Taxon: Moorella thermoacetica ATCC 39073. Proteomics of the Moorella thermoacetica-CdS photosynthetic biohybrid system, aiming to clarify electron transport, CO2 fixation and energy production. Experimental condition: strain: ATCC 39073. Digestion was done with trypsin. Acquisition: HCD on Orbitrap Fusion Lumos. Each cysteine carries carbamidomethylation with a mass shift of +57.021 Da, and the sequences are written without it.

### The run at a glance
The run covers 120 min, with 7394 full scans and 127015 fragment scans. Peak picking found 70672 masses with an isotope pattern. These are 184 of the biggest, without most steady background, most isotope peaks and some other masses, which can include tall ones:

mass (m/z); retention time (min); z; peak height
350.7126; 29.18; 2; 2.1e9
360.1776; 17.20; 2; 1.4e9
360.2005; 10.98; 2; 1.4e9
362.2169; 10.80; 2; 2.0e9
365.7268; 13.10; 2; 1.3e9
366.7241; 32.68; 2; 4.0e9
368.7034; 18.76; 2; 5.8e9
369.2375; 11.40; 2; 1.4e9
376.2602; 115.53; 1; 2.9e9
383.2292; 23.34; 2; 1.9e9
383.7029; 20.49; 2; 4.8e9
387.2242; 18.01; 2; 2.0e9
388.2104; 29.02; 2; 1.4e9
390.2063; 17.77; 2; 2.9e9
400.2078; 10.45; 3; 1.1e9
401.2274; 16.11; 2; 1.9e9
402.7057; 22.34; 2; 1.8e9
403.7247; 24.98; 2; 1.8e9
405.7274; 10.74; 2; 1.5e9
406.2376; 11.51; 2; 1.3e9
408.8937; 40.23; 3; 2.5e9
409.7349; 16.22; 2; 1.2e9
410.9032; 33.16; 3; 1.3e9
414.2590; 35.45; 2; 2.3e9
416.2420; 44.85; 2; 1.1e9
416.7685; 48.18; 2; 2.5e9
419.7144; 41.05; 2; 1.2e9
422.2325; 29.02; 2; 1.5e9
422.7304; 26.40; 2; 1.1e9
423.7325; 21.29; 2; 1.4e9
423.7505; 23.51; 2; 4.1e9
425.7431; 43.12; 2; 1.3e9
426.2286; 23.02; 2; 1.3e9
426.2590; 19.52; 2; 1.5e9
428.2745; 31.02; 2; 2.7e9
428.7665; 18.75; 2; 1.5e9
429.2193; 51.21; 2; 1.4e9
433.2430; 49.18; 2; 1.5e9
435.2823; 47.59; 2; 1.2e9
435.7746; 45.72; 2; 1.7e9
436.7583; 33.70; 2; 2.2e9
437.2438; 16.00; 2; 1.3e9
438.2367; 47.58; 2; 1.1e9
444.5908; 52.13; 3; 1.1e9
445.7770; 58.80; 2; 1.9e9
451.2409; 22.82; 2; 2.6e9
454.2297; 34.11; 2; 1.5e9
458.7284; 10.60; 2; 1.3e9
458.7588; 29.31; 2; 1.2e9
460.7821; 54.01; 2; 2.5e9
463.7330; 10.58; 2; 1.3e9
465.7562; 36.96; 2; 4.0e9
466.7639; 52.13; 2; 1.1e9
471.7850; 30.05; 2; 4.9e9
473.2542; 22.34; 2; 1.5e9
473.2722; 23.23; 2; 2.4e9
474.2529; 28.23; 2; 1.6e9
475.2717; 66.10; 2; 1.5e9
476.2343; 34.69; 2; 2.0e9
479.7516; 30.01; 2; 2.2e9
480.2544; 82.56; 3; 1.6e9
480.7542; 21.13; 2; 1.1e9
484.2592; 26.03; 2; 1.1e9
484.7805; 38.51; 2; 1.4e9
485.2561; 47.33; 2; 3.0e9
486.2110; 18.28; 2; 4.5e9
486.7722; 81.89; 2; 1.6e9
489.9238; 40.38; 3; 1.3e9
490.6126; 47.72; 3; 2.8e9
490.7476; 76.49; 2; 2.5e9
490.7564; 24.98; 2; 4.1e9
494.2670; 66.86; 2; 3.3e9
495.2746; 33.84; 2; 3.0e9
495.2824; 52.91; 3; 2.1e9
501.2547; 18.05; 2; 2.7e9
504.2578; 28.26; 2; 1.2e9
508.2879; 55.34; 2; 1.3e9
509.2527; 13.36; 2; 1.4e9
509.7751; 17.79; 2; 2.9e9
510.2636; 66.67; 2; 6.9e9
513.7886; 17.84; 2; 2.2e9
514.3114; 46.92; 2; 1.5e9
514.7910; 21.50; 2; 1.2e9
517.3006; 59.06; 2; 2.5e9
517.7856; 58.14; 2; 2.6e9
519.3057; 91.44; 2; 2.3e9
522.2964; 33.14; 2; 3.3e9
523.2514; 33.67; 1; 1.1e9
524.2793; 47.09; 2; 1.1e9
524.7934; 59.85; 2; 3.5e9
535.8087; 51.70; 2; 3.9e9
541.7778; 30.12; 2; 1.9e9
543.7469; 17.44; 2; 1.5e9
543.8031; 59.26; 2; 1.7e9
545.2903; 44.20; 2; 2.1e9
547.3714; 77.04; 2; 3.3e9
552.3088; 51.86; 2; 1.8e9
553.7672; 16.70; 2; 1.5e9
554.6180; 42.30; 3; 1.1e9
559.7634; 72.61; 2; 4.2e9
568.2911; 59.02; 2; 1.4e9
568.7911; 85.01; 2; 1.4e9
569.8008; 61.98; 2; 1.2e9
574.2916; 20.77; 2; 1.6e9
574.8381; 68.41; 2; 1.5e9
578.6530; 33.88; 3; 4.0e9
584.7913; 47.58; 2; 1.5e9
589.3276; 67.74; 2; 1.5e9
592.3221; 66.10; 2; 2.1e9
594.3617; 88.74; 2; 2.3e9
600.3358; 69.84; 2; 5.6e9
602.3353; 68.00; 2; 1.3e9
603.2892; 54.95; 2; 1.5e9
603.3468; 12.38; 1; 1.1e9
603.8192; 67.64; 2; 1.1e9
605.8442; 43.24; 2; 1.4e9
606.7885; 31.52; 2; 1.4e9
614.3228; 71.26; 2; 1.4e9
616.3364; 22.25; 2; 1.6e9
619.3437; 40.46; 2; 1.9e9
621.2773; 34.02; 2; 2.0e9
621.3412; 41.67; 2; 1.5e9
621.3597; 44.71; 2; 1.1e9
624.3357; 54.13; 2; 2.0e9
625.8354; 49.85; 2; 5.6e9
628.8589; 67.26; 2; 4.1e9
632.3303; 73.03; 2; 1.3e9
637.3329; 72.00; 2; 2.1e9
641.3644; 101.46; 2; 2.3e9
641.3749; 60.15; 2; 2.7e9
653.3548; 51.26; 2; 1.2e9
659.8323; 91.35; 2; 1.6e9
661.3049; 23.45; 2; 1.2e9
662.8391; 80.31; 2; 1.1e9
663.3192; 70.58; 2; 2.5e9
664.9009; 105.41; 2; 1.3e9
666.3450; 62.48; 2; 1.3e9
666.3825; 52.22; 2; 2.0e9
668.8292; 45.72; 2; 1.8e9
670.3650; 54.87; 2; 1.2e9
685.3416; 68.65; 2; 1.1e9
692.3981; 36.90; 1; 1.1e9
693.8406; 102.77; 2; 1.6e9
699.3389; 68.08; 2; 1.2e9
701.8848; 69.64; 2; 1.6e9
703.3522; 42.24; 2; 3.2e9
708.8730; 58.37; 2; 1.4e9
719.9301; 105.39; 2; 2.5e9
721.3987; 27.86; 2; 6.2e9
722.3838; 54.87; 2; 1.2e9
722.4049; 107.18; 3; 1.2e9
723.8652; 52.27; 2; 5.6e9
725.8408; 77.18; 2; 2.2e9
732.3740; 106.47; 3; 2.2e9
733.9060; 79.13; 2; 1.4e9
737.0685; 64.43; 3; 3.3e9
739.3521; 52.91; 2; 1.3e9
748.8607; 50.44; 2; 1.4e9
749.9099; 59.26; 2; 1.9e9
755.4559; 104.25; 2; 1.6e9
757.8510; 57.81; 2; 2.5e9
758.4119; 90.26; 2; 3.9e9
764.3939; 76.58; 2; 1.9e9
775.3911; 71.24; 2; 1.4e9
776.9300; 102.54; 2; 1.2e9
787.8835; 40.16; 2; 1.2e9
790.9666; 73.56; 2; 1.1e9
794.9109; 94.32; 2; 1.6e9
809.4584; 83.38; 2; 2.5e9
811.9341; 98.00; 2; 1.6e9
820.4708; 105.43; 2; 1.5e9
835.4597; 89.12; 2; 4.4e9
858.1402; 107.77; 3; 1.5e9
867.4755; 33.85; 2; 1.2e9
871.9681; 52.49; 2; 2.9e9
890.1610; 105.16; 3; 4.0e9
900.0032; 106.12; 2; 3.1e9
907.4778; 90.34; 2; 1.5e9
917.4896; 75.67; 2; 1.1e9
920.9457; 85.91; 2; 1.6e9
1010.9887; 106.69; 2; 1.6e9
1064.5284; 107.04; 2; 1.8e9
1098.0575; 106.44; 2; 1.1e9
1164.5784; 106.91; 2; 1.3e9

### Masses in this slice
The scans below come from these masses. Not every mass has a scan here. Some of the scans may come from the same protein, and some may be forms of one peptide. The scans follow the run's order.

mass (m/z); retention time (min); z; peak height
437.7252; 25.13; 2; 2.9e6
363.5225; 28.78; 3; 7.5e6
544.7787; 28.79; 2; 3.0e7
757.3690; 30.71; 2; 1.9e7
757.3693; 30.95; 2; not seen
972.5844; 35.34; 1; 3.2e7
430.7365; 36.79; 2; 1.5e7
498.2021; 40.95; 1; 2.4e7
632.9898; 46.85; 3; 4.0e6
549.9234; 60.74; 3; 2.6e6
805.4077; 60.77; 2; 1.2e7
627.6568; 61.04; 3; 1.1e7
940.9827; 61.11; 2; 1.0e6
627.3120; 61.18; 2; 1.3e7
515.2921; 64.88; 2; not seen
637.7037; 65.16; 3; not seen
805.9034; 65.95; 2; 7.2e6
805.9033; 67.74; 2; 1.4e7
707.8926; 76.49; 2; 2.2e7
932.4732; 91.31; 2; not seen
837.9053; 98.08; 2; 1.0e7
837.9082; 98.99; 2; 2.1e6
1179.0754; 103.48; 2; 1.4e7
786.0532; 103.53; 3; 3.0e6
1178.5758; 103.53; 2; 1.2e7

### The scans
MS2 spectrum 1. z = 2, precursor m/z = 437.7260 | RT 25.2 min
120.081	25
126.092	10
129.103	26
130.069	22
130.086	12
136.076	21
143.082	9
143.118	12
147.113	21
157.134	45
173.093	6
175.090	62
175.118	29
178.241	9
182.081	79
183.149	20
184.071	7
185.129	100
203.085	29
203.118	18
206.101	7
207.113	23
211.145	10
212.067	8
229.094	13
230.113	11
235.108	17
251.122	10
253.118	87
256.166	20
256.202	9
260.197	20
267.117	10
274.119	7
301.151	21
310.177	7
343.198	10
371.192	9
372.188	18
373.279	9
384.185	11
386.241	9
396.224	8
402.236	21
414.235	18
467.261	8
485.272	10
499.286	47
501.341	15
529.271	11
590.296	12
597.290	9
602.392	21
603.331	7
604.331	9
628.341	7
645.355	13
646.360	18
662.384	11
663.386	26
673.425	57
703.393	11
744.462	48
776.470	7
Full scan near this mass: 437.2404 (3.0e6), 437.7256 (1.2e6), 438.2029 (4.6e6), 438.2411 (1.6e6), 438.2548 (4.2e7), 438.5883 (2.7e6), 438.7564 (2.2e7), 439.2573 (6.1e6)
Match: NNFPPSAK (confidence 0.90)
Protein: Penicillin-binding protein 1A (Moth_1710, Q2RHS7)
Annotation: 120.081 F immonium; 129.103 y1-18; 130.086 y1-17; 147.113 y1; 212.067 b2-17; 229.094 b2; 372.188 y7-17^2; 402.236 y4; 499.286 y5; 628.341 y6-18; 646.360 y6
Probably co-isolated: MAATGAIIK (2+, m/z 438.25): 203.085 b2; 260.197 y2; 373.279 y3; 501.341 y5; 602.392 y6; 673.425 y7; 744.462 y8

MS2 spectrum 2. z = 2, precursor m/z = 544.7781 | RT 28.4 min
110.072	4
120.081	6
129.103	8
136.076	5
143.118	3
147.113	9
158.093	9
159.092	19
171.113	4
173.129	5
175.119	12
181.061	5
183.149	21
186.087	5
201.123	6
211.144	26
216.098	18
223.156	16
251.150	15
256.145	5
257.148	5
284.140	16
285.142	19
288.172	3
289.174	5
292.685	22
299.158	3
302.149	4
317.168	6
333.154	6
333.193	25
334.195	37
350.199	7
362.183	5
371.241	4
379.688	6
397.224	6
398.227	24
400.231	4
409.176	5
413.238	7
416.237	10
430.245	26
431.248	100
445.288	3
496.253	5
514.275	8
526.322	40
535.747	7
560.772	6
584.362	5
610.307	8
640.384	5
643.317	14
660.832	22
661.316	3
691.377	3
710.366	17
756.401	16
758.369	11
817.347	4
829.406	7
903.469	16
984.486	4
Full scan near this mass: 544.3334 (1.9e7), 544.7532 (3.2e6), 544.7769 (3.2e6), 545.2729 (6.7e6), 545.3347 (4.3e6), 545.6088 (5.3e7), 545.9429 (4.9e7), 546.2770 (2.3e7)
Match: NAFIENPQR (confidence 0.90)
Protein: Penicillin-binding protein 1A (Moth_1710, Q2RHS7)
Annotation: 120.081 F immonium; 158.093 a2; 175.119 y1; 186.087 b2; 333.154 b3; 400.231 y3; 514.275 y4; 643.317 y5; 756.401 y6; 903.469 y7

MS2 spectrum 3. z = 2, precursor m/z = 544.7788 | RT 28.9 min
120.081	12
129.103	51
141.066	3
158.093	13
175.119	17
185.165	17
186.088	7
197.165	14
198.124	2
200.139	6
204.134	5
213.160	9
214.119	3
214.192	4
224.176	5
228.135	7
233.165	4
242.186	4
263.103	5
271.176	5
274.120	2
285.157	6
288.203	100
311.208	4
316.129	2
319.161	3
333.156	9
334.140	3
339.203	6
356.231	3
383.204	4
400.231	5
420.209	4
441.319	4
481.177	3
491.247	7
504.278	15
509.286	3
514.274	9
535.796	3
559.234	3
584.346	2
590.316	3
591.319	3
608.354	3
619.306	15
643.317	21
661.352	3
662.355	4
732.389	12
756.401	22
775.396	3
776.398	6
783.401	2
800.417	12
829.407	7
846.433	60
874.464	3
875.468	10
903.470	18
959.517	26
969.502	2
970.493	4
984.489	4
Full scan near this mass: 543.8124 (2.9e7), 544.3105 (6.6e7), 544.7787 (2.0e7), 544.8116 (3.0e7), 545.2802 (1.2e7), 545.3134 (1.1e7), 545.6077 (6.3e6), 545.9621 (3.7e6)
The same precursor as scan 2 and at about the same time. Shared peaks include that scan's b2, b3, y1, y3, y4, y5, y6 and y7.
Match: NAFIENPQR (confidence 0.99)
Protein: Penicillin-binding protein 1A (Moth_1710, Q2RHS7)
Annotation: 120.081 F immonium; 158.093 a2; 175.119 y1; 186.088 b2; 316.129 b3-17; 333.156 b3; 383.204 y3-17; 400.231 y3; 514.274 y4; 643.317 y5; 756.401 y6; 903.470 y7
Probably co-isolated: KINIDTDIR (2+, m/z 544.31): 242.186 b2; 288.203 y2; 356.231 b3; 504.278 y4; 584.346 b5; 619.306 y5; 732.389 y6; 800.417 b7; 846.433 y7; 959.517 y8

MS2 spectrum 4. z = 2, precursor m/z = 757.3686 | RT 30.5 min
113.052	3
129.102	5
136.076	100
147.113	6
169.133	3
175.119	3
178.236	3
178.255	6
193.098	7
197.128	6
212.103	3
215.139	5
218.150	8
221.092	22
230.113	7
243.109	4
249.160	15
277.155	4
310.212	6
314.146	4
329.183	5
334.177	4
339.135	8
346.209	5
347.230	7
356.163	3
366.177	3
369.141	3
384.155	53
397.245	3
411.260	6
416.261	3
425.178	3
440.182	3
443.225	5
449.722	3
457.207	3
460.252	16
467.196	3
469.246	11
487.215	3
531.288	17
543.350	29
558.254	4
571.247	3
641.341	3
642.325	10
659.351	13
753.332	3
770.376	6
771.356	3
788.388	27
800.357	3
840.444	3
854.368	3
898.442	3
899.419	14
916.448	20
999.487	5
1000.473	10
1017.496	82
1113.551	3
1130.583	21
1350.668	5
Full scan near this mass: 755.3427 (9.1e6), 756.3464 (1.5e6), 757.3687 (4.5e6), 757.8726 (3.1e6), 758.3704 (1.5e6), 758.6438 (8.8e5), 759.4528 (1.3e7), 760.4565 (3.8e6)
Match: YGYITQEQANQAK (confidence 0.99)
Protein: Penicillin-binding protein 1A (Moth_1710, Q2RHS7)
Annotation: 129.102 y1-18; 136.076 Y immonium; 147.113 y1; 193.098 a2; 197.128 internal IT-18; 212.103 internal TQ-18; 215.139 internal IT; 218.150 y2; 221.092 b2; 230.113 internal TQ; 243.109 internal NQ; 249.160 internal YI-28; 277.155 internal YI; 314.146 internal QAN; 329.183 y3-17; 334.177 internal GYI; 346.209 y3; 356.163 a3; 384.155 b3; 443.225 y4-17; 449.722 y8-18^2; 457.207 internal QEQA; 460.252 y4; 487.215 internal TQEQ; 531.288 y5; 642.325 y6-17; 659.351 y6; 770.376 y7-18; 788.388 y7; 898.442 y8-18; 899.419 y8-17; 916.448 y8; 999.487 y9-18; 1000.473 y9-17; 1017.496 y9; 1113.551 y10-17; 1130.583 y10; 1350.668 y12

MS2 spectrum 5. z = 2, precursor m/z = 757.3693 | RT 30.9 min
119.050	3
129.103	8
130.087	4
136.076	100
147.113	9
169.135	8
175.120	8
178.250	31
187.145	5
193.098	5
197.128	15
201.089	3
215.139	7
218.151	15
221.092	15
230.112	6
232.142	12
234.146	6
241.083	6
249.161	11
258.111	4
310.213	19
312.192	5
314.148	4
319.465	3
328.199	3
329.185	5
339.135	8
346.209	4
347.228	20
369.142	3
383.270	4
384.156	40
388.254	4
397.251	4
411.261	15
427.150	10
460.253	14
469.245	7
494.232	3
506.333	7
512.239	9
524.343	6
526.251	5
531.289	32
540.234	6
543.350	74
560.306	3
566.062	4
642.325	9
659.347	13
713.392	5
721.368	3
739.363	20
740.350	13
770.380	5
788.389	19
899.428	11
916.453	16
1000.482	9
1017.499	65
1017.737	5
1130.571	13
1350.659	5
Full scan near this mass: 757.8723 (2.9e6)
Same precursor as scan 4 and at about the same time. The peaks in common include scan 4's y4, y5, y6, y7, y8, y9, y10 and y12.
Match: YGYITQEQANQAK (confidence 0.99)
Protein: Penicillin-binding protein 1A (Moth_1710, Q2RHS7)
Annotation: 129.103 y1-18; 130.087 y1-17; 136.076 Y immonium; 147.113 y1; 187.145 internal IT-28; 193.098 a2; 197.128 internal IT-18; 215.139 internal IT; 218.151 y2; 221.092 b2; 230.112 internal TQ; 258.111 internal QE; 314.148 internal QAN; 328.199 y3-18; 329.185 y3-17; 346.209 y3; 384.156 b3; 460.253 y4; 531.289 y5; 642.325 y6-17; 659.347 y6; 770.380 y7-18; 788.389 y7; 899.428 y8-17; 916.453 y8; 1000.482 y9-17; 1017.499 y9; 1130.571 y10; 1350.659 y12

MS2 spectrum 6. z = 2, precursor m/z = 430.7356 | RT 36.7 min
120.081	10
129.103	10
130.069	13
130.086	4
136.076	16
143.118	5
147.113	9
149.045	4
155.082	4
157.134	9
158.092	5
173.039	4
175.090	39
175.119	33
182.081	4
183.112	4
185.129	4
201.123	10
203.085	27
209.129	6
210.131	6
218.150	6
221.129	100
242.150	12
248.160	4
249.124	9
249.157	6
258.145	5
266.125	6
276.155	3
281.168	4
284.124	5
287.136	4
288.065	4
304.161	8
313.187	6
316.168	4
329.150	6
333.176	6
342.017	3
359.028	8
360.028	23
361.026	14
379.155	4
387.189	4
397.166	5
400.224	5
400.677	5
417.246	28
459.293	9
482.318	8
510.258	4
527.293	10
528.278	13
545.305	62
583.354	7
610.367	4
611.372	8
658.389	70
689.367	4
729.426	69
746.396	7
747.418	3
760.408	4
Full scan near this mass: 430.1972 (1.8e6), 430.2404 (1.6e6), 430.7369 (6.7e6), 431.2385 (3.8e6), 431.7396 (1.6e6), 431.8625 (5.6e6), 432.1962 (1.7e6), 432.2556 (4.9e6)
Match: MAIQLER (confidence 0.99)
Protein: Penicillin-binding protein 1A (Moth_1710, Q2RHS7)
Annotation: 157.134 internal AI-28; 158.092 y1-17; 175.090 a2; 175.119 y1; 185.129 internal AI; 203.085 b2; 242.150 internal IQ; 287.136 y2-17; 304.161 y2; 313.187 internal AIQ; 316.168 b3; 417.246 y3; 527.293 y4-18; 528.278 y4-17; 545.305 y4; 658.389 y5; 729.426 y6

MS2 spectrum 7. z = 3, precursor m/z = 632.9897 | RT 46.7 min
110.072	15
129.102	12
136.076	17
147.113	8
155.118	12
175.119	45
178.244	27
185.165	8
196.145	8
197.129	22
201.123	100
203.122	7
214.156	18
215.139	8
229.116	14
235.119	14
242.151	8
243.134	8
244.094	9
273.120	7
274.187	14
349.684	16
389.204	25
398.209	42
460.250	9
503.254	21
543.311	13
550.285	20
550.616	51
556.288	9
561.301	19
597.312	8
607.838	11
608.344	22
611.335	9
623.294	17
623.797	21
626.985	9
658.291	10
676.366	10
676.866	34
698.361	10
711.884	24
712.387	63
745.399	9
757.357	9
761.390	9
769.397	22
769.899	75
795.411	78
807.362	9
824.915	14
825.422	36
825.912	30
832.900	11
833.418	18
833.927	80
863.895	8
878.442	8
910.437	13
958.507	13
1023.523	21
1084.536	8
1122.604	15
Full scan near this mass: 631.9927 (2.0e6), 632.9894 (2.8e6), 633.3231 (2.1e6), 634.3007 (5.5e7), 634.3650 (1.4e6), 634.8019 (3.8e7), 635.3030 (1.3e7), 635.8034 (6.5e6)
Match: QIESAM[Oxidation]VVLDPHTGEVR (confidence 0.99)
Protein: Penicillin-binding protein 1A (Moth_1710, Q2RHS7)
Annotation: 110.072 H immonium; 175.119 y1; 214.156 a2; 242.151 b2; 274.187 y2; 349.684 y6^2; 389.204 y7-18^2; 398.209 y7^2; 460.250 y4; 503.254 y9-18^2; 561.301 y5; 611.335 y11^2; 626.985 p-18^3; 658.291 b6-18; 698.361 y6; 757.357 b7-18; 795.411 y7; 910.437 y8; 1023.523 y9; 1084.536 b10-18; 1122.604 y10

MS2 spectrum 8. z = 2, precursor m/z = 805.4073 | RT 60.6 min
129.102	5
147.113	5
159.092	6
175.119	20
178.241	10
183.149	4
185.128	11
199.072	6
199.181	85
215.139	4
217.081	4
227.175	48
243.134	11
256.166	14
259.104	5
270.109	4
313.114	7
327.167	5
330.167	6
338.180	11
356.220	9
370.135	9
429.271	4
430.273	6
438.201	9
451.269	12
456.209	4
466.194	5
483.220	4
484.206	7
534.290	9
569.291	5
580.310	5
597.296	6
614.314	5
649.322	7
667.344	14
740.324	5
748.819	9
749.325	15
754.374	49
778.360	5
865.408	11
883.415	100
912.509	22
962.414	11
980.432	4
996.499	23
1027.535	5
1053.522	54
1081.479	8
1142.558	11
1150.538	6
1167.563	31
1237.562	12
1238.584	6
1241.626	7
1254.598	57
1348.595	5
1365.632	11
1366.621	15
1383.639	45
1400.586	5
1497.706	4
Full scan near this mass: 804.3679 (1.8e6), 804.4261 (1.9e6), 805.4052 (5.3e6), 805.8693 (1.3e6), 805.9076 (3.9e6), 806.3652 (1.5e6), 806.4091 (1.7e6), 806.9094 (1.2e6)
Match: LLESNGIESSELYR (confidence 0.99)
Protein: Penicillin-binding protein 1A (Moth_1710, Q2RHS7)
Annotation: 175.119 y1; 199.072 internal ES-18; 199.181 a2; 215.139 internal LE-28; 217.081 internal ES; 227.175 b2; 243.134 internal LE; 259.104 internal SNG; 330.167 internal LES; 338.180 y2; 356.220 b3; 451.269 y3; 580.310 y4; 614.314 b6; 667.344 y5; 754.374 y6; 865.408 y7-18; 883.415 y7; 996.499 y8; 1053.522 y9; 1150.538 y10-17; 1167.563 y10; 1237.562 y11-17; 1254.598 y11; 1365.632 y12-18; 1366.621 y12-17; 1383.639 y12

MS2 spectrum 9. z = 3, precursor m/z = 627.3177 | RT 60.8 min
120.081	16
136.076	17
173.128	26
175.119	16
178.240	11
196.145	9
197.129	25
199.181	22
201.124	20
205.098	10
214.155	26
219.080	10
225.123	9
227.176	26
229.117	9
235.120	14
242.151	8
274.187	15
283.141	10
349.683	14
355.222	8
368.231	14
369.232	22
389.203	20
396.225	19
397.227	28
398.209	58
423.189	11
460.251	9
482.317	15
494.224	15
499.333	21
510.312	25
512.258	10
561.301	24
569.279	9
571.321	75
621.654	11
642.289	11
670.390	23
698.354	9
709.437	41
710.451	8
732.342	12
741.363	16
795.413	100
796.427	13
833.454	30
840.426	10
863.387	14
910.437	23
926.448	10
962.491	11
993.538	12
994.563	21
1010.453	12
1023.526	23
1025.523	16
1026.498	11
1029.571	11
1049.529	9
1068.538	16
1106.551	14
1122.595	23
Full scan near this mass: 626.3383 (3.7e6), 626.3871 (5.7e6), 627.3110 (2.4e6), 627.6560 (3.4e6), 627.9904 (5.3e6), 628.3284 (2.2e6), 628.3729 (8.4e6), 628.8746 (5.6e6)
Relative to scan 7, this peptide measures about 17.02 Da lighter. Recurring here: that scan's y5, y6, y6^2, y7, y7^2, y8, y9 and y10.
Match: [Gln->pyro-Glu]-QIESAM[Oxidation]VVLDPHTGEVR (confidence 0.90)
Protein: Penicillin-binding protein 1A (Moth_1710, Q2RHS7)
Annotation: 175.119 y1; 197.129 a2; 225.123 b2; 274.187 y2; 349.683 y6^2; 389.203 y7-18^2; 398.209 y7^2; 423.189 b4-18; 460.251 y4; 494.224 b5-18; 512.258 y9^2; 561.301 y5; 698.354 y6; 795.413 y7; 910.437 y8; 1023.526 y9; 1122.595 y10
Probably co-isolated: FGSEYVPEGLR (2+, m/z 627.31): 205.098 b2; 571.321 y5; 670.390 y6; 833.454 y7; 962.491 y8; 1049.529 y9; 1106.551 y10

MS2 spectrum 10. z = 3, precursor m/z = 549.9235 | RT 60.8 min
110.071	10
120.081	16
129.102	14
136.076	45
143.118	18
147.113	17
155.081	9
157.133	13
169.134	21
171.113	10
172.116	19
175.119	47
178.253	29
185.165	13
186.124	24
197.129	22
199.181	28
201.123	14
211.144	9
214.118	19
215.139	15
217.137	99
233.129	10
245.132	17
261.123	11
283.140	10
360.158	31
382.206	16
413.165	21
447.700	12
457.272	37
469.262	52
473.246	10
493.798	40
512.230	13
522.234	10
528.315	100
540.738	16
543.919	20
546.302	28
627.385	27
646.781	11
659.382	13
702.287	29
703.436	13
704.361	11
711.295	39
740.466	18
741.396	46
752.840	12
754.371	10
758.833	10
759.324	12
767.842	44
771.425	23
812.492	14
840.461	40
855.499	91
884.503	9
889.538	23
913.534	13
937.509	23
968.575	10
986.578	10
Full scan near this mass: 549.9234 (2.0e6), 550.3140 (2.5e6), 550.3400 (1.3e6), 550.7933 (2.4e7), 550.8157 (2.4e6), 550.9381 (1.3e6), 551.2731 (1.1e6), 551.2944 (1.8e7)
Match: LLESNGIESSELYR and a calcium ion in place of two protons (+37.947 Da), position not fixed by the fragments (confidence 0.35); or something unlisted (confidence 0.65)
Protein: Penicillin-binding protein 1A (Moth_1710, Q2RHS7), if the peptide is right
Annotation: 136.076 Y immonium; 175.119 y1; 199.181 a2; 512.230 y13^3; 543.919 p-18^3; 646.781 y11^2; 702.287 y12-18^2; 711.295 y12^2; 754.371 y6; 758.833 y13-18^2; 759.324 y13-17^2; 767.842 y13^2

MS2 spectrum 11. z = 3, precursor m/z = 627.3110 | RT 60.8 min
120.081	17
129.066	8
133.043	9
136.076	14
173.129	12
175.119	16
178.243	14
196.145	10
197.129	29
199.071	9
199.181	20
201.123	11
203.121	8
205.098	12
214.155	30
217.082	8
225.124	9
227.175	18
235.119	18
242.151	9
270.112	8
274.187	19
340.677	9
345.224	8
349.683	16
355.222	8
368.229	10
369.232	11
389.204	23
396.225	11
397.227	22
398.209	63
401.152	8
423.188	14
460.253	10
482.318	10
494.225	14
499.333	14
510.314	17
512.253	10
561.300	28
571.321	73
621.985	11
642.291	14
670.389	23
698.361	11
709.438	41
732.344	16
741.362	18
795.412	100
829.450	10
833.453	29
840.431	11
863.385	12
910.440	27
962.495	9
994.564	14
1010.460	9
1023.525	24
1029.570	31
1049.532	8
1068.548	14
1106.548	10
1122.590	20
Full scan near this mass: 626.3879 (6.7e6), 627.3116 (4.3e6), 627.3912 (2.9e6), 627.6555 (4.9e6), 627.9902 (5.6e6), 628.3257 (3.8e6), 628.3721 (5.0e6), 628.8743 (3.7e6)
Same precursor as scan 9 and at about the same time. Shared peaks include scan 9's y5, y6, y6^2, y7, y7^2, y8, y9 and y10.
Match: [Gln->pyro-Glu]-QIESAM[Oxidation]VVLDPHTGEVR (confidence 0.99)
Protein: Penicillin-binding protein 1A (Moth_1710, Q2RHS7)
Annotation: 175.119 y1; 197.129 a2; 225.124 b2; 274.187 y2; 340.677 y6-18^2; 349.683 y6^2; 389.204 y7-18^2; 398.209 y7^2; 423.188 b4-18; 460.253 y4; 494.225 b5-18; 561.300 y5; 698.361 y6; 795.412 y7; 910.440 y8; 1023.525 y9; 1122.590 y10
Probably co-isolated: FGSEYVPEGLR (2+, m/z 627.31): 205.098 b2; 345.224 y3; 571.321 y5; 670.389 y6; 833.453 y7; 962.495 y8; 1049.532 y9; 1106.548 y10

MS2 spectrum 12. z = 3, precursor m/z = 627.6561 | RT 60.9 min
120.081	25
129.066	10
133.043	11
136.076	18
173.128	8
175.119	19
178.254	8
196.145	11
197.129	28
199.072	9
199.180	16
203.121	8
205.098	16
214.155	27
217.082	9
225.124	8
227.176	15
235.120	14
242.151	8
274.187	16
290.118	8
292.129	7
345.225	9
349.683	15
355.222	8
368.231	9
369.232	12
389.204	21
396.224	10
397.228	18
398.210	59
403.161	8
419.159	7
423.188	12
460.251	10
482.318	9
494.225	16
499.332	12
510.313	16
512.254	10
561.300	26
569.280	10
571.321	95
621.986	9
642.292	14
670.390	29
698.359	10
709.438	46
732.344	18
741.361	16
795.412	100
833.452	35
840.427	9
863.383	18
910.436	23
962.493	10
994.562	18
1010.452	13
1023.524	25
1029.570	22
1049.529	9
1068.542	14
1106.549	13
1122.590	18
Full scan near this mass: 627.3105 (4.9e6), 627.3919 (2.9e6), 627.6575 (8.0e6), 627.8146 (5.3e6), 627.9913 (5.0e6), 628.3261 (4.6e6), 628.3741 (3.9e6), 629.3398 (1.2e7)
Against scan 7, the neutral mass is about 16.00 Da lighter. The peaks in common include scan 7's y5, y6, y6^2, y7, y7^2, y8, y9 and y10.
Match: QIESAMVVLDPHTGEVR (confidence 0.99)
Protein: Penicillin-binding protein 1A (Moth_1710, Q2RHS7)
Annotation: 175.119 y1; 214.155 a2; 225.124 b2-17; 242.151 b2; 274.187 y2; 290.118 internal SAM; 349.683 y6^2; 389.204 y7-18^2; 398.210 y7^2; 419.159 internal ESAM; 460.251 y4; 561.300 y5; 621.986 p-17^3; 642.292 b6-18; 698.359 y6; 741.361 b7-18; 795.412 y7; 840.427 b8-18; 910.436 y8; 1023.524 y9; 1068.542 b10-18; 1122.590 y10
Probably co-isolated: FGSEYVPEGLR (2+, m/z 627.31): 205.098 b2; 292.129 b3; 345.225 y3; 571.321 y5; 670.390 y6; 833.452 y7; 962.493 y8; 1049.529 y9; 1106.549 y10

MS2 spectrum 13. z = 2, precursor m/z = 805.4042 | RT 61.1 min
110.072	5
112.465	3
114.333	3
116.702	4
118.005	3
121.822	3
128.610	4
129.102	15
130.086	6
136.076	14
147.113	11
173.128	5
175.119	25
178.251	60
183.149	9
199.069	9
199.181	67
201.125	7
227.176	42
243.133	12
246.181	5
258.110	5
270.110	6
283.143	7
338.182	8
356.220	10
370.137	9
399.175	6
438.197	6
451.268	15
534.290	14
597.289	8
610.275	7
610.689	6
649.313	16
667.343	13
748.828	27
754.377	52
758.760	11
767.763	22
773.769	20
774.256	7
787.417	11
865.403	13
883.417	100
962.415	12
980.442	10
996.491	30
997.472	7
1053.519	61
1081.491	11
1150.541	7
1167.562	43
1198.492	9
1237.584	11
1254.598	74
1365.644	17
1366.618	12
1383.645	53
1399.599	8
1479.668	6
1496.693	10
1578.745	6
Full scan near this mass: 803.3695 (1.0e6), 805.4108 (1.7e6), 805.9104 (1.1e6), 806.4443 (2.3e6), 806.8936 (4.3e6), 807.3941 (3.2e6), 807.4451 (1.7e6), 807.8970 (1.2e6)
The same precursor as scan 8. The peaks in common include that scan's y5, y6, y7, y8, y9, y10, y11 and y12.
Match: LLESNGIESSELYR (confidence 0.99)
Protein: Penicillin-binding protein 1A (Moth_1710, Q2RHS7)
Annotation: 136.076 Y immonium; 175.119 y1; 199.181 a2; 227.176 b2; 243.133 internal LE; 338.182 y2; 356.220 b3; 451.268 y3; 597.289 b6-17; 667.343 y5; 754.377 y6; 865.403 y7-18; 883.417 y7; 996.491 y8; 1053.519 y9; 1150.541 y10-17; 1167.562 y10; 1237.584 y11-17; 1254.598 y11; 1365.644 y12-18; 1366.618 y12-17; 1383.645 y12

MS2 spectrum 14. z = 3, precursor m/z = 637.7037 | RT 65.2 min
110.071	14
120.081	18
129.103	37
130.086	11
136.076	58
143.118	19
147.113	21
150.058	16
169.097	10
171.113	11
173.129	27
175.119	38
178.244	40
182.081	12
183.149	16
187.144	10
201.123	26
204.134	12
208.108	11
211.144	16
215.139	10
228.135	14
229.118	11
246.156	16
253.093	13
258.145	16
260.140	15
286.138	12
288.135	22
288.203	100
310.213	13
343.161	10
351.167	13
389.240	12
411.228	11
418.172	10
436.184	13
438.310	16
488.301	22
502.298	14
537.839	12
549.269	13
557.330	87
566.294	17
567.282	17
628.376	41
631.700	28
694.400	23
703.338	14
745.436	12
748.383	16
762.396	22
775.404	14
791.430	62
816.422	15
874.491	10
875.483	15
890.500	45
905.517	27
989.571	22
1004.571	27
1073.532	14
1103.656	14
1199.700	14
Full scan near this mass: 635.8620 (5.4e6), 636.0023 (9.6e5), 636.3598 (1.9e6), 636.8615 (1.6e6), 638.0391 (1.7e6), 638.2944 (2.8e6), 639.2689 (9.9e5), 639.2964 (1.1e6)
Match: QPGSTIKPLVVYAPALEK (confidence 0.90)
Protein: Penicillin-binding protein 1A (Moth_1710, Q2RHS7)
Annotation: 129.103 y1-18; 130.086 y1-17; 136.076 Y immonium; 147.113 y1; 169.097 internal AP; 183.149 internal PL-28; 187.144 internal TI-28; 208.108 b2-18; 211.144 internal PL; 215.139 internal TI; 258.145 y2-18; 310.213 internal PLV; 343.161 internal PGST; 389.240 y3; 438.310 internal KPLV; 502.298 b10-18^2; 557.330 y5; 566.294 b6-18; 567.282 b6-17; 631.700 p-18^3; 791.430 y7; 874.491 b17-17^2; 890.500 y8; 905.517 b9-17; 989.571 y9; 1004.571 b10-17; 1103.656 b11-17; 1199.700 y11

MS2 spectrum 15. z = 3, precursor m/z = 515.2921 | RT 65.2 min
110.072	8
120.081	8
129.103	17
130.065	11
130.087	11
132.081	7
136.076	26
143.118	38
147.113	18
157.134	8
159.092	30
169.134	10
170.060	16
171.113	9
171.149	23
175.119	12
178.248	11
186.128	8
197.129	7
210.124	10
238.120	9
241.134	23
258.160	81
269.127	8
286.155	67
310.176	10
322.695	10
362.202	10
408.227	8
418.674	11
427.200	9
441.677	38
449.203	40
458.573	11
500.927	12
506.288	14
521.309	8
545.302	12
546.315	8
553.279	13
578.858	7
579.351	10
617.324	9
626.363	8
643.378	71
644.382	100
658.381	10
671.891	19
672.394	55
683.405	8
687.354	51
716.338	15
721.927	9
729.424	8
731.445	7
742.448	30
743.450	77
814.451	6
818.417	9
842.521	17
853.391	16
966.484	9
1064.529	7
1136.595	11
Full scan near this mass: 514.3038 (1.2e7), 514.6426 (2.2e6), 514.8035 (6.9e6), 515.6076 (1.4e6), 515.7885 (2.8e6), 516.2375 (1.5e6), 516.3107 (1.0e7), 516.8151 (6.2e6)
Match: KIQEALMAIQLER at M+1 (confidence 0.50); or something unlisted (confidence 0.50)
Protein: Penicillin-binding protein 1A (Moth_1710, Q2RHS7), if the peptide is right
Annotation: 175.119 y1; 286.155 y2-18; 545.302 y4; 658.381 y5; 683.405 b6; 729.424 y6; 814.451 b7

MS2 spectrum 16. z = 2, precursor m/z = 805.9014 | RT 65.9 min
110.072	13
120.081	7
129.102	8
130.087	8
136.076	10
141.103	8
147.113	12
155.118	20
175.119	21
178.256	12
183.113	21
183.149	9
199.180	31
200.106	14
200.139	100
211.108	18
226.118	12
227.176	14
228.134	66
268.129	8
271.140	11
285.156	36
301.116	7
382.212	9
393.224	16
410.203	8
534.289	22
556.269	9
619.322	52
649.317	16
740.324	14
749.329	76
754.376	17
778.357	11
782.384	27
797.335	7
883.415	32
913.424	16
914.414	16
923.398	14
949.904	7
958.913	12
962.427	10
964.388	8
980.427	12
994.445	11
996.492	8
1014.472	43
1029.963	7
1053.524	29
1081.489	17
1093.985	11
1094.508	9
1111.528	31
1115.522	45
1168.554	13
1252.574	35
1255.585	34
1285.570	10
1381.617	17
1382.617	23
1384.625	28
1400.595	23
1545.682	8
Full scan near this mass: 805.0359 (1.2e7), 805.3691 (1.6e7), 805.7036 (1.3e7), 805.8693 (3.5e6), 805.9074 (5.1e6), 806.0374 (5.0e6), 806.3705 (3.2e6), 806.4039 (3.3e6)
Relative to scan 8, the neutral mass is about 0.99 Da heavier. Shared peaks include scan 8's b2, y1, y6, y7, y8 and y9. Moved by the same mass: scan 8's y10 to 1168.554, y11 to 1255.585, y12 to 1384.625.
Match: LLESN[Deamidated]GIESSELYR (confidence 0.99)
Protein: Penicillin-binding protein 1A (Moth_1710, Q2RHS7)
Annotation: 136.076 Y immonium; 175.119 y1; 199.180 a2; 227.176 b2; 754.376 y6; 883.415 y7; 996.492 y8; 1014.472 b10-17; 1053.524 y9; 1168.554 y10; 1255.585 y11; 1384.625 y12

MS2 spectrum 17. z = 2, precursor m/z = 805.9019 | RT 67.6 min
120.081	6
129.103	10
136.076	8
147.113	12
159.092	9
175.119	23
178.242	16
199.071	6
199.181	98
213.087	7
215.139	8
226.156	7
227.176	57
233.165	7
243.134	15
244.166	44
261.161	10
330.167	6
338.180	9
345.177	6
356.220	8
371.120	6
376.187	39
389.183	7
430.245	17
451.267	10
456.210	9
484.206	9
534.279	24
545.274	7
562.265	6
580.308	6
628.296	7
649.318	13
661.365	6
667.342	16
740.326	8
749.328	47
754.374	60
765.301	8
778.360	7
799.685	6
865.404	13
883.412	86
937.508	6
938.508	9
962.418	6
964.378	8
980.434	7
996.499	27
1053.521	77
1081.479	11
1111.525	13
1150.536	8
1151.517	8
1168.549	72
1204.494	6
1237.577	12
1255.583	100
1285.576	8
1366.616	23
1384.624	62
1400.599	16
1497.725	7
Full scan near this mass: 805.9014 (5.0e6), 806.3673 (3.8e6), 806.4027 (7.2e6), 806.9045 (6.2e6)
Same precursor as scan 16, but 2 min later. The peaks in common include that scan's y1, y6, y7, y8, y9, y10, y11 and y12.
Match: LLESN[Deamidated]GIESSELYR (confidence 0.99)
Protein: Penicillin-binding protein 1A (Moth_1710, Q2RHS7)
Annotation: 136.076 Y immonium; 175.119 y1; 199.181 a2; 215.139 internal LE-28; 227.176 b2; 243.134 internal LE; 330.167 internal LES; 338.180 y2; 356.220 b3; 451.267 y3; 580.308 y4; 628.296 y11^2; 667.342 y5; 754.374 y6; 865.404 y7-18; 883.412 y7; 996.499 y8; 1053.521 y9; 1150.536 y10-18; 1151.517 y10-17; 1168.549 y10; 1237.577 y11-18; 1255.583 y11; 1366.616 y12-18; 1384.624 y12

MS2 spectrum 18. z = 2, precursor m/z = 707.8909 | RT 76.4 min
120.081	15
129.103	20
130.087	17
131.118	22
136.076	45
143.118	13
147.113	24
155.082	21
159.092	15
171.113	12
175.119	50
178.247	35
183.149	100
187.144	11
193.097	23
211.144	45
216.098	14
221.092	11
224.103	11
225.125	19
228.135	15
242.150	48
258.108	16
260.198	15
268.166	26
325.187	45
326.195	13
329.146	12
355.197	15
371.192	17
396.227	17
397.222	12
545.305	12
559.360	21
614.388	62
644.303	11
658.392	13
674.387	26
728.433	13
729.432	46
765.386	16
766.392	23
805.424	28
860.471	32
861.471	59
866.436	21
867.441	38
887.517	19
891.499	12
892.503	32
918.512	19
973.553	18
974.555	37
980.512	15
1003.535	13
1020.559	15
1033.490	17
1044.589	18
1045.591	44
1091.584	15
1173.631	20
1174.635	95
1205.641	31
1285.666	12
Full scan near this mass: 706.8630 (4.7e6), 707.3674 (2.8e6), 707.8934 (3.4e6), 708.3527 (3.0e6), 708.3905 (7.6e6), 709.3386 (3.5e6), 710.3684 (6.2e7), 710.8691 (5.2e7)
Compared with scan 6, this peptide measures about 554.31 Da heavier. The peaks in common include that scan's y1, y4, y5 and y6.
Match: IQEALMAIQLER (confidence 0.99)
Protein: Penicillin-binding protein 1A (Moth_1710, Q2RHS7)
Annotation: 175.119 y1; 225.125 b2-17; 242.150 b2; 371.192 b3; 545.305 y4; 658.392 y5; 729.432 y6; 860.471 y7; 973.553 y8; 1044.589 y9; 1173.631 y10

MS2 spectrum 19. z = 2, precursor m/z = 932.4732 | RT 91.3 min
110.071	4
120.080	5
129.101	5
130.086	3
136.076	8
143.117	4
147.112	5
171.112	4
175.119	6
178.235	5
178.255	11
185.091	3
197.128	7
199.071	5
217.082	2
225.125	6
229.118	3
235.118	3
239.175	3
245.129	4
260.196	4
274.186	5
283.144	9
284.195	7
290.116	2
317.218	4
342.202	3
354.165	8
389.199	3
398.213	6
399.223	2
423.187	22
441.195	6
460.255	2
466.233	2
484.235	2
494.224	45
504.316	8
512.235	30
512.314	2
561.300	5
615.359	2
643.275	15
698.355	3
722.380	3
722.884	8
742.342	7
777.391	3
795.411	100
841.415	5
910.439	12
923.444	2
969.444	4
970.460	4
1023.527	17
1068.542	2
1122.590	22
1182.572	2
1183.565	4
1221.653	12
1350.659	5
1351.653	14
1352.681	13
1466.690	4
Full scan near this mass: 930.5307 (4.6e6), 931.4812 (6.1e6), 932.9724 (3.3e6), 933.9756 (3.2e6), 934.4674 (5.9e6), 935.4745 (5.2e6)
Compared with scan 11, this peptide measures about 15.98 Da lighter. Shared peaks include scan 11's y2, y4, y5, y6, y7, y8, y9 and y10.
Match: [Gln->pyro-Glu]-QIESAMVVLDPHTGEVR (confidence 0.90)
Protein: Penicillin-binding protein 1A (Moth_1710, Q2RHS7)
Annotation: 110.071 H immonium; 175.119 y1; 197.128 a2; 199.071 internal ES-18; 217.082 internal ES; 225.125 b2; 229.118 internal LD; 235.118 internal PH; 274.186 y2; 290.116 internal SAM; 354.165 b3; 423.187 b4-18; 441.195 b4; 460.255 y4; 494.224 b5-18; 512.235 b5; 561.300 y5; 643.275 b6; 698.355 y6; 742.342 b7; 777.391 y7-18; 795.411 y7; 841.415 b8; 910.439 y8; 923.444 p-18^2; 1023.527 y9; 1122.590 y10; 1221.653 y11; 1352.681 y12

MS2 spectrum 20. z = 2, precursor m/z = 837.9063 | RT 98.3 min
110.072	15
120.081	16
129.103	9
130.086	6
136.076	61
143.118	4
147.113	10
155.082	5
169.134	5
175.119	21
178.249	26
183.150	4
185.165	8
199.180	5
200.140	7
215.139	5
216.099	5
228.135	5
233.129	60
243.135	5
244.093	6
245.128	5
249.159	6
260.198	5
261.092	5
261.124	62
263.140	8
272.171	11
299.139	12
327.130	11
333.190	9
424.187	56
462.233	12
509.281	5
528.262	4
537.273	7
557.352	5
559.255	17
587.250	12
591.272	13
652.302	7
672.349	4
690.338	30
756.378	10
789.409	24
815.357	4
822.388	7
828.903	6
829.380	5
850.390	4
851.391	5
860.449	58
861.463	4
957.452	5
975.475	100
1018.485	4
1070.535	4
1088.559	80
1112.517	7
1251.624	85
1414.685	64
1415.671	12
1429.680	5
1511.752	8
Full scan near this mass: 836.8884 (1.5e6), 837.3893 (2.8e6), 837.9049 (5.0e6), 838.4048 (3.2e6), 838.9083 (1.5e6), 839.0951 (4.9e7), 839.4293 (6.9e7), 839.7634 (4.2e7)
Match: YPYYIDAVVEEASR (confidence 0.99)
Protein: Penicillin-binding protein 1A (Moth_1710, Q2RHS7)
Annotation: 136.076 Y immonium; 175.119 y1; 233.129 a2; 245.128 y2-17; 261.124 b2; 333.190 y3; 424.187 b3; 462.233 y4; 537.273 internal PYYI; 559.255 a4; 587.250 b4; 591.272 y5; 652.302 internal PYYID; 690.338 y6; 756.378 y13^2; 789.409 y7; 815.357 b6; 828.903 p-18^2; 829.380 p-17^2; 860.449 y8; 957.452 y9-18; 975.475 y9; 1070.535 y10-18; 1088.559 y10; 1251.624 y11; 1414.685 y12; 1511.752 y13

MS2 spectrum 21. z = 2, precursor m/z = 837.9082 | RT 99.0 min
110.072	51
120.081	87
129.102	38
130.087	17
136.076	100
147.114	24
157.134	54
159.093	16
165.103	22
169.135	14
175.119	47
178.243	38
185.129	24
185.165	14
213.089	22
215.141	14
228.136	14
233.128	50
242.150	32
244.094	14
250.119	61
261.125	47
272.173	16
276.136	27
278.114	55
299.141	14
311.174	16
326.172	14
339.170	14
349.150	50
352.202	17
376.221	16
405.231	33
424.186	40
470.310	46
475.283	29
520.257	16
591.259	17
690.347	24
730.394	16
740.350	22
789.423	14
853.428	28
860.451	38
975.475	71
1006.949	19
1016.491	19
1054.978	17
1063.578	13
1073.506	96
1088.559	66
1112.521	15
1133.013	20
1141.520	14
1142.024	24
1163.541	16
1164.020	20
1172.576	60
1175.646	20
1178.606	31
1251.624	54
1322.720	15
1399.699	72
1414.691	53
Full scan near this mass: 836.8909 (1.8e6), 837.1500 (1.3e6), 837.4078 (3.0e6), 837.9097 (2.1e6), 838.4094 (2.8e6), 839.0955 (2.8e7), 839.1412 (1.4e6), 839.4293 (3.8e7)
The same precursor as scan 20. The peaks in common include that scan's y1, y6, y7, y8, y9, y10, y11 and y12.
Match: YPYYIDAVVEEASR (confidence 0.99)
Protein: Penicillin-binding protein 1A (Moth_1710, Q2RHS7)
Annotation: 136.076 Y immonium; 175.119 y1; 233.128 a2; 261.125 b2; 424.186 b3; 690.347 y6; 789.423 y7; 860.451 y8; 975.475 y9; 1088.559 y10; 1251.624 y11; 1414.691 y12
Probably co-isolated: FQGGLVGYLGYDMVR (2+, m/z 837.92): 276.136 b2; 405.231 y3; 520.257 y4; 853.428 y7; 1016.491 y8; 1073.506 y9; 1172.576 y10

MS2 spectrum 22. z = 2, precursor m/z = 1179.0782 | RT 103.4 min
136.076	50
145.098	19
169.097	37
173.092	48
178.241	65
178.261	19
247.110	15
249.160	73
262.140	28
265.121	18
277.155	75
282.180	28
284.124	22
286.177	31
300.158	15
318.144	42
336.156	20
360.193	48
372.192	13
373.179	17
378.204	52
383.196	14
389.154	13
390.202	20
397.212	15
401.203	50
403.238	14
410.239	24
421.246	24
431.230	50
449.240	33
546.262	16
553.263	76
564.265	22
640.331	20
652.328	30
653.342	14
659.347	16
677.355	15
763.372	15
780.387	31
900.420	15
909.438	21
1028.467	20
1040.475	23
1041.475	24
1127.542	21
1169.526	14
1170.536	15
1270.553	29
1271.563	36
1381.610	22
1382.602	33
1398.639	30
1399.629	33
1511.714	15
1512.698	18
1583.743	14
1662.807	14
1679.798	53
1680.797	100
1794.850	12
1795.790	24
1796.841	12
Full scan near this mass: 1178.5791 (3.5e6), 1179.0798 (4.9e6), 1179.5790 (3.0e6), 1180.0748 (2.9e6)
Match: IYTALDPAIQTEMEQVYQDK at M+1 (confidence 0.99)
Protein: Penicillin-binding protein 1A (Moth_1710, Q2RHS7)
Annotation: 136.076 Y immonium; 145.098 internal TA-28; 169.097 internal PA; 173.092 internal TA; 247.110 internal YT-18; 249.160 a2; 262.140 y2; 265.121 internal YT; 277.155 b2; 282.180 internal PAI; 284.124 internal DPA; 286.177 internal TAL; 300.158 internal ALD; 318.144 internal YTA-18; 336.156 internal YTA; 360.193 b3-18; 372.192 y3-18; 373.179 y3-17; 378.204 b3; 390.202 y3; 397.212 internal ALDP; 401.203 internal TALD; 410.239 internal PAIQ; 421.246 a4; 431.230 b4-18; 449.240 b4; 553.263 y4; 640.331 internal PAIQTE; 652.328 y5; 659.347 b6-18; 677.355 b6; 763.372 y6-17; 780.387 y6; 909.438 y7; 1040.475 y8; 1041.475 y8 13C; 1169.526 y9; 1170.536 y9 13C; 1270.553 y10; 1271.563 y10 13C; 1381.610 y11-17; 1382.602 y11-17 13C; 1398.639 y11; 1511.714 y12; 1679.798 y14; 1680.797 y14 13C; 1794.850 y15

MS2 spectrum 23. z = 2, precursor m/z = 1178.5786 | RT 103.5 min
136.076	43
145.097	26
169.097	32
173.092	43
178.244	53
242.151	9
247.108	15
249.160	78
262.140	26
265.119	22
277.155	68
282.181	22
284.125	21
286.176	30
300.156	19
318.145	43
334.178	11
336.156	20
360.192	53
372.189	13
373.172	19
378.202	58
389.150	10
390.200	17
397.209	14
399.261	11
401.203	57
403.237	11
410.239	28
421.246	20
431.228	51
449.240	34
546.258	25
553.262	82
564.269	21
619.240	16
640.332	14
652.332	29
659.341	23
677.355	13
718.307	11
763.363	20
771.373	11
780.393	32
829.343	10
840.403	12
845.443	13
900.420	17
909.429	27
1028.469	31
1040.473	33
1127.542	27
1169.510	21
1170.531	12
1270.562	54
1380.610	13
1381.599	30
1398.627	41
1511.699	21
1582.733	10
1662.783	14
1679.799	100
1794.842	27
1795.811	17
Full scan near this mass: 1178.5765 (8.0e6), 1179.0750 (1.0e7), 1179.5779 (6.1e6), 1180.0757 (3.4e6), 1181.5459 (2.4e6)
Match: IYTALDPAIQTEMEQVYQDK (confidence 0.99)
Protein: Penicillin-binding protein 1A (Moth_1710, Q2RHS7)
Annotation: 136.076 Y immonium; 145.097 internal TA-28; 169.097 internal PA; 173.092 internal TA; 242.151 internal IQ; 247.108 internal YT-18; 249.160 a2; 262.140 y2; 265.119 internal YT; 277.155 b2; 282.181 internal PAI; 284.125 internal DPA; 286.176 internal TAL; 300.156 internal ALD; 318.145 internal YTA-18; 336.156 internal YTA; 360.192 b3-18; 372.189 y3-18; 373.172 y3-17; 378.202 b3; 389.150 internal MEQ; 390.200 y3; 397.209 internal ALDP; 401.203 internal TALD; 410.239 internal PAIQ; 421.246 a4; 431.228 b4-18; 449.240 b4; 553.262 y4; 640.332 internal PAIQTE; 652.332 y5; 659.341 b6-18; 677.355 b6; 763.363 y6-17; 780.393 y6; 840.403 y14^2; 845.443 b8; 909.429 y7; 1040.473 y8; 1169.510 y9; 1270.562 y10; 1380.610 y11-18; 1381.599 y11-17; 1398.627 y11; 1511.699 y12; 1582.733 y13; 1662.783 y14-17; 1679.799 y14; 1794.842 y15

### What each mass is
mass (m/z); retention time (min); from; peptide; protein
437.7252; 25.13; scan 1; NNFPPSAK; Penicillin-binding protein 1A (Q2RHS7)
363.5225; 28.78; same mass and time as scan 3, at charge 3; NAFIENPQR; Penicillin-binding protein 1A (Q2RHS7)
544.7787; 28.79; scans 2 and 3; NAFIENPQR; Penicillin-binding protein 1A (Q2RHS7)
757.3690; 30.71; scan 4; YGYITQEQANQAK; Penicillin-binding protein 1A (Q2RHS7)
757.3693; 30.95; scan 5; YGYITQEQANQAK; Penicillin-binding protein 1A (Q2RHS7)
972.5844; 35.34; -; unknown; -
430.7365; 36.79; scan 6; MAIQLER; Penicillin-binding protein 1A (Q2RHS7)
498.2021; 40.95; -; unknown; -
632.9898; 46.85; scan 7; QIESAM[Oxidation]VVLDPHTGEVR; Penicillin-binding protein 1A (Q2RHS7)
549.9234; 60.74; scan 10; LLESNGIESSELYR plus a calcium ion in place of two protons (+37.947 Da), site not determined (only a guess); Penicillin-binding protein 1A (Q2RHS7), if the peptide is right
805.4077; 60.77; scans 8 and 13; LLESNGIESSELYR; Penicillin-binding protein 1A (Q2RHS7)
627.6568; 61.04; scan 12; QIESAMVVLDPHTGEVR; Penicillin-binding protein 1A (Q2RHS7)
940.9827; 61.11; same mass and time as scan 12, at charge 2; QIESAMVVLDPHTGEVR; Penicillin-binding protein 1A (Q2RHS7)
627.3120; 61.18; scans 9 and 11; [Gln->pyro-Glu]-QIESAM[Oxidation]VVLDPHTGEVR; Penicillin-binding protein 1A (Q2RHS7)
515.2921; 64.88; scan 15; KIQEALMAIQLER at M+1 (only a guess); Penicillin-binding protein 1A (Q2RHS7), if the peptide is right
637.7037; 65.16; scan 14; QPGSTIKPLVVYAPALEK; Penicillin-binding protein 1A (Q2RHS7)
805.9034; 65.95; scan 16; LLESN[Deamidated]GIESSELYR; Penicillin-binding protein 1A (Q2RHS7)
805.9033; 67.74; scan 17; LLESN[Deamidated]GIESSELYR; Penicillin-binding protein 1A (Q2RHS7)
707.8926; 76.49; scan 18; IQEALMAIQLER; Penicillin-binding protein 1A (Q2RHS7)
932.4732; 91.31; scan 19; [Gln->pyro-Glu]-QIESAMVVLDPHTGEVR; Penicillin-binding protein 1A (Q2RHS7)
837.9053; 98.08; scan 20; YPYYIDAVVEEASR; Penicillin-binding protein 1A (Q2RHS7)
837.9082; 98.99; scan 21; YPYYIDAVVEEASR; Penicillin-binding protein 1A (Q2RHS7)
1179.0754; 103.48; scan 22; IYTALDPAIQTEMEQVYQDK at M+1; Penicillin-binding protein 1A (Q2RHS7)
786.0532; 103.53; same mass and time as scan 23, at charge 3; IYTALDPAIQTEMEQVYQDK; Penicillin-binding protein 1A (Q2RHS7)
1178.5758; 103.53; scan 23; IYTALDPAIQTEMEQVYQDK; Penicillin-binding protein 1A (Q2RHS7)

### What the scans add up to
- Scans 1, 2, 3, 4, 5, 6, 7, 8, 9, 11, 12, 13, 14, 16, 17, 18, 19, 20, 21, 22 and 23: 10 peptides of Penicillin-binding protein 1A (Moth_1710, Q2RHS7). These scans cover residues 138-146, 152-163, 245-257, 274-301, 306-333, 336-352 and 375-392 of its 905 residues. Scans 10 and 15 may belong here too.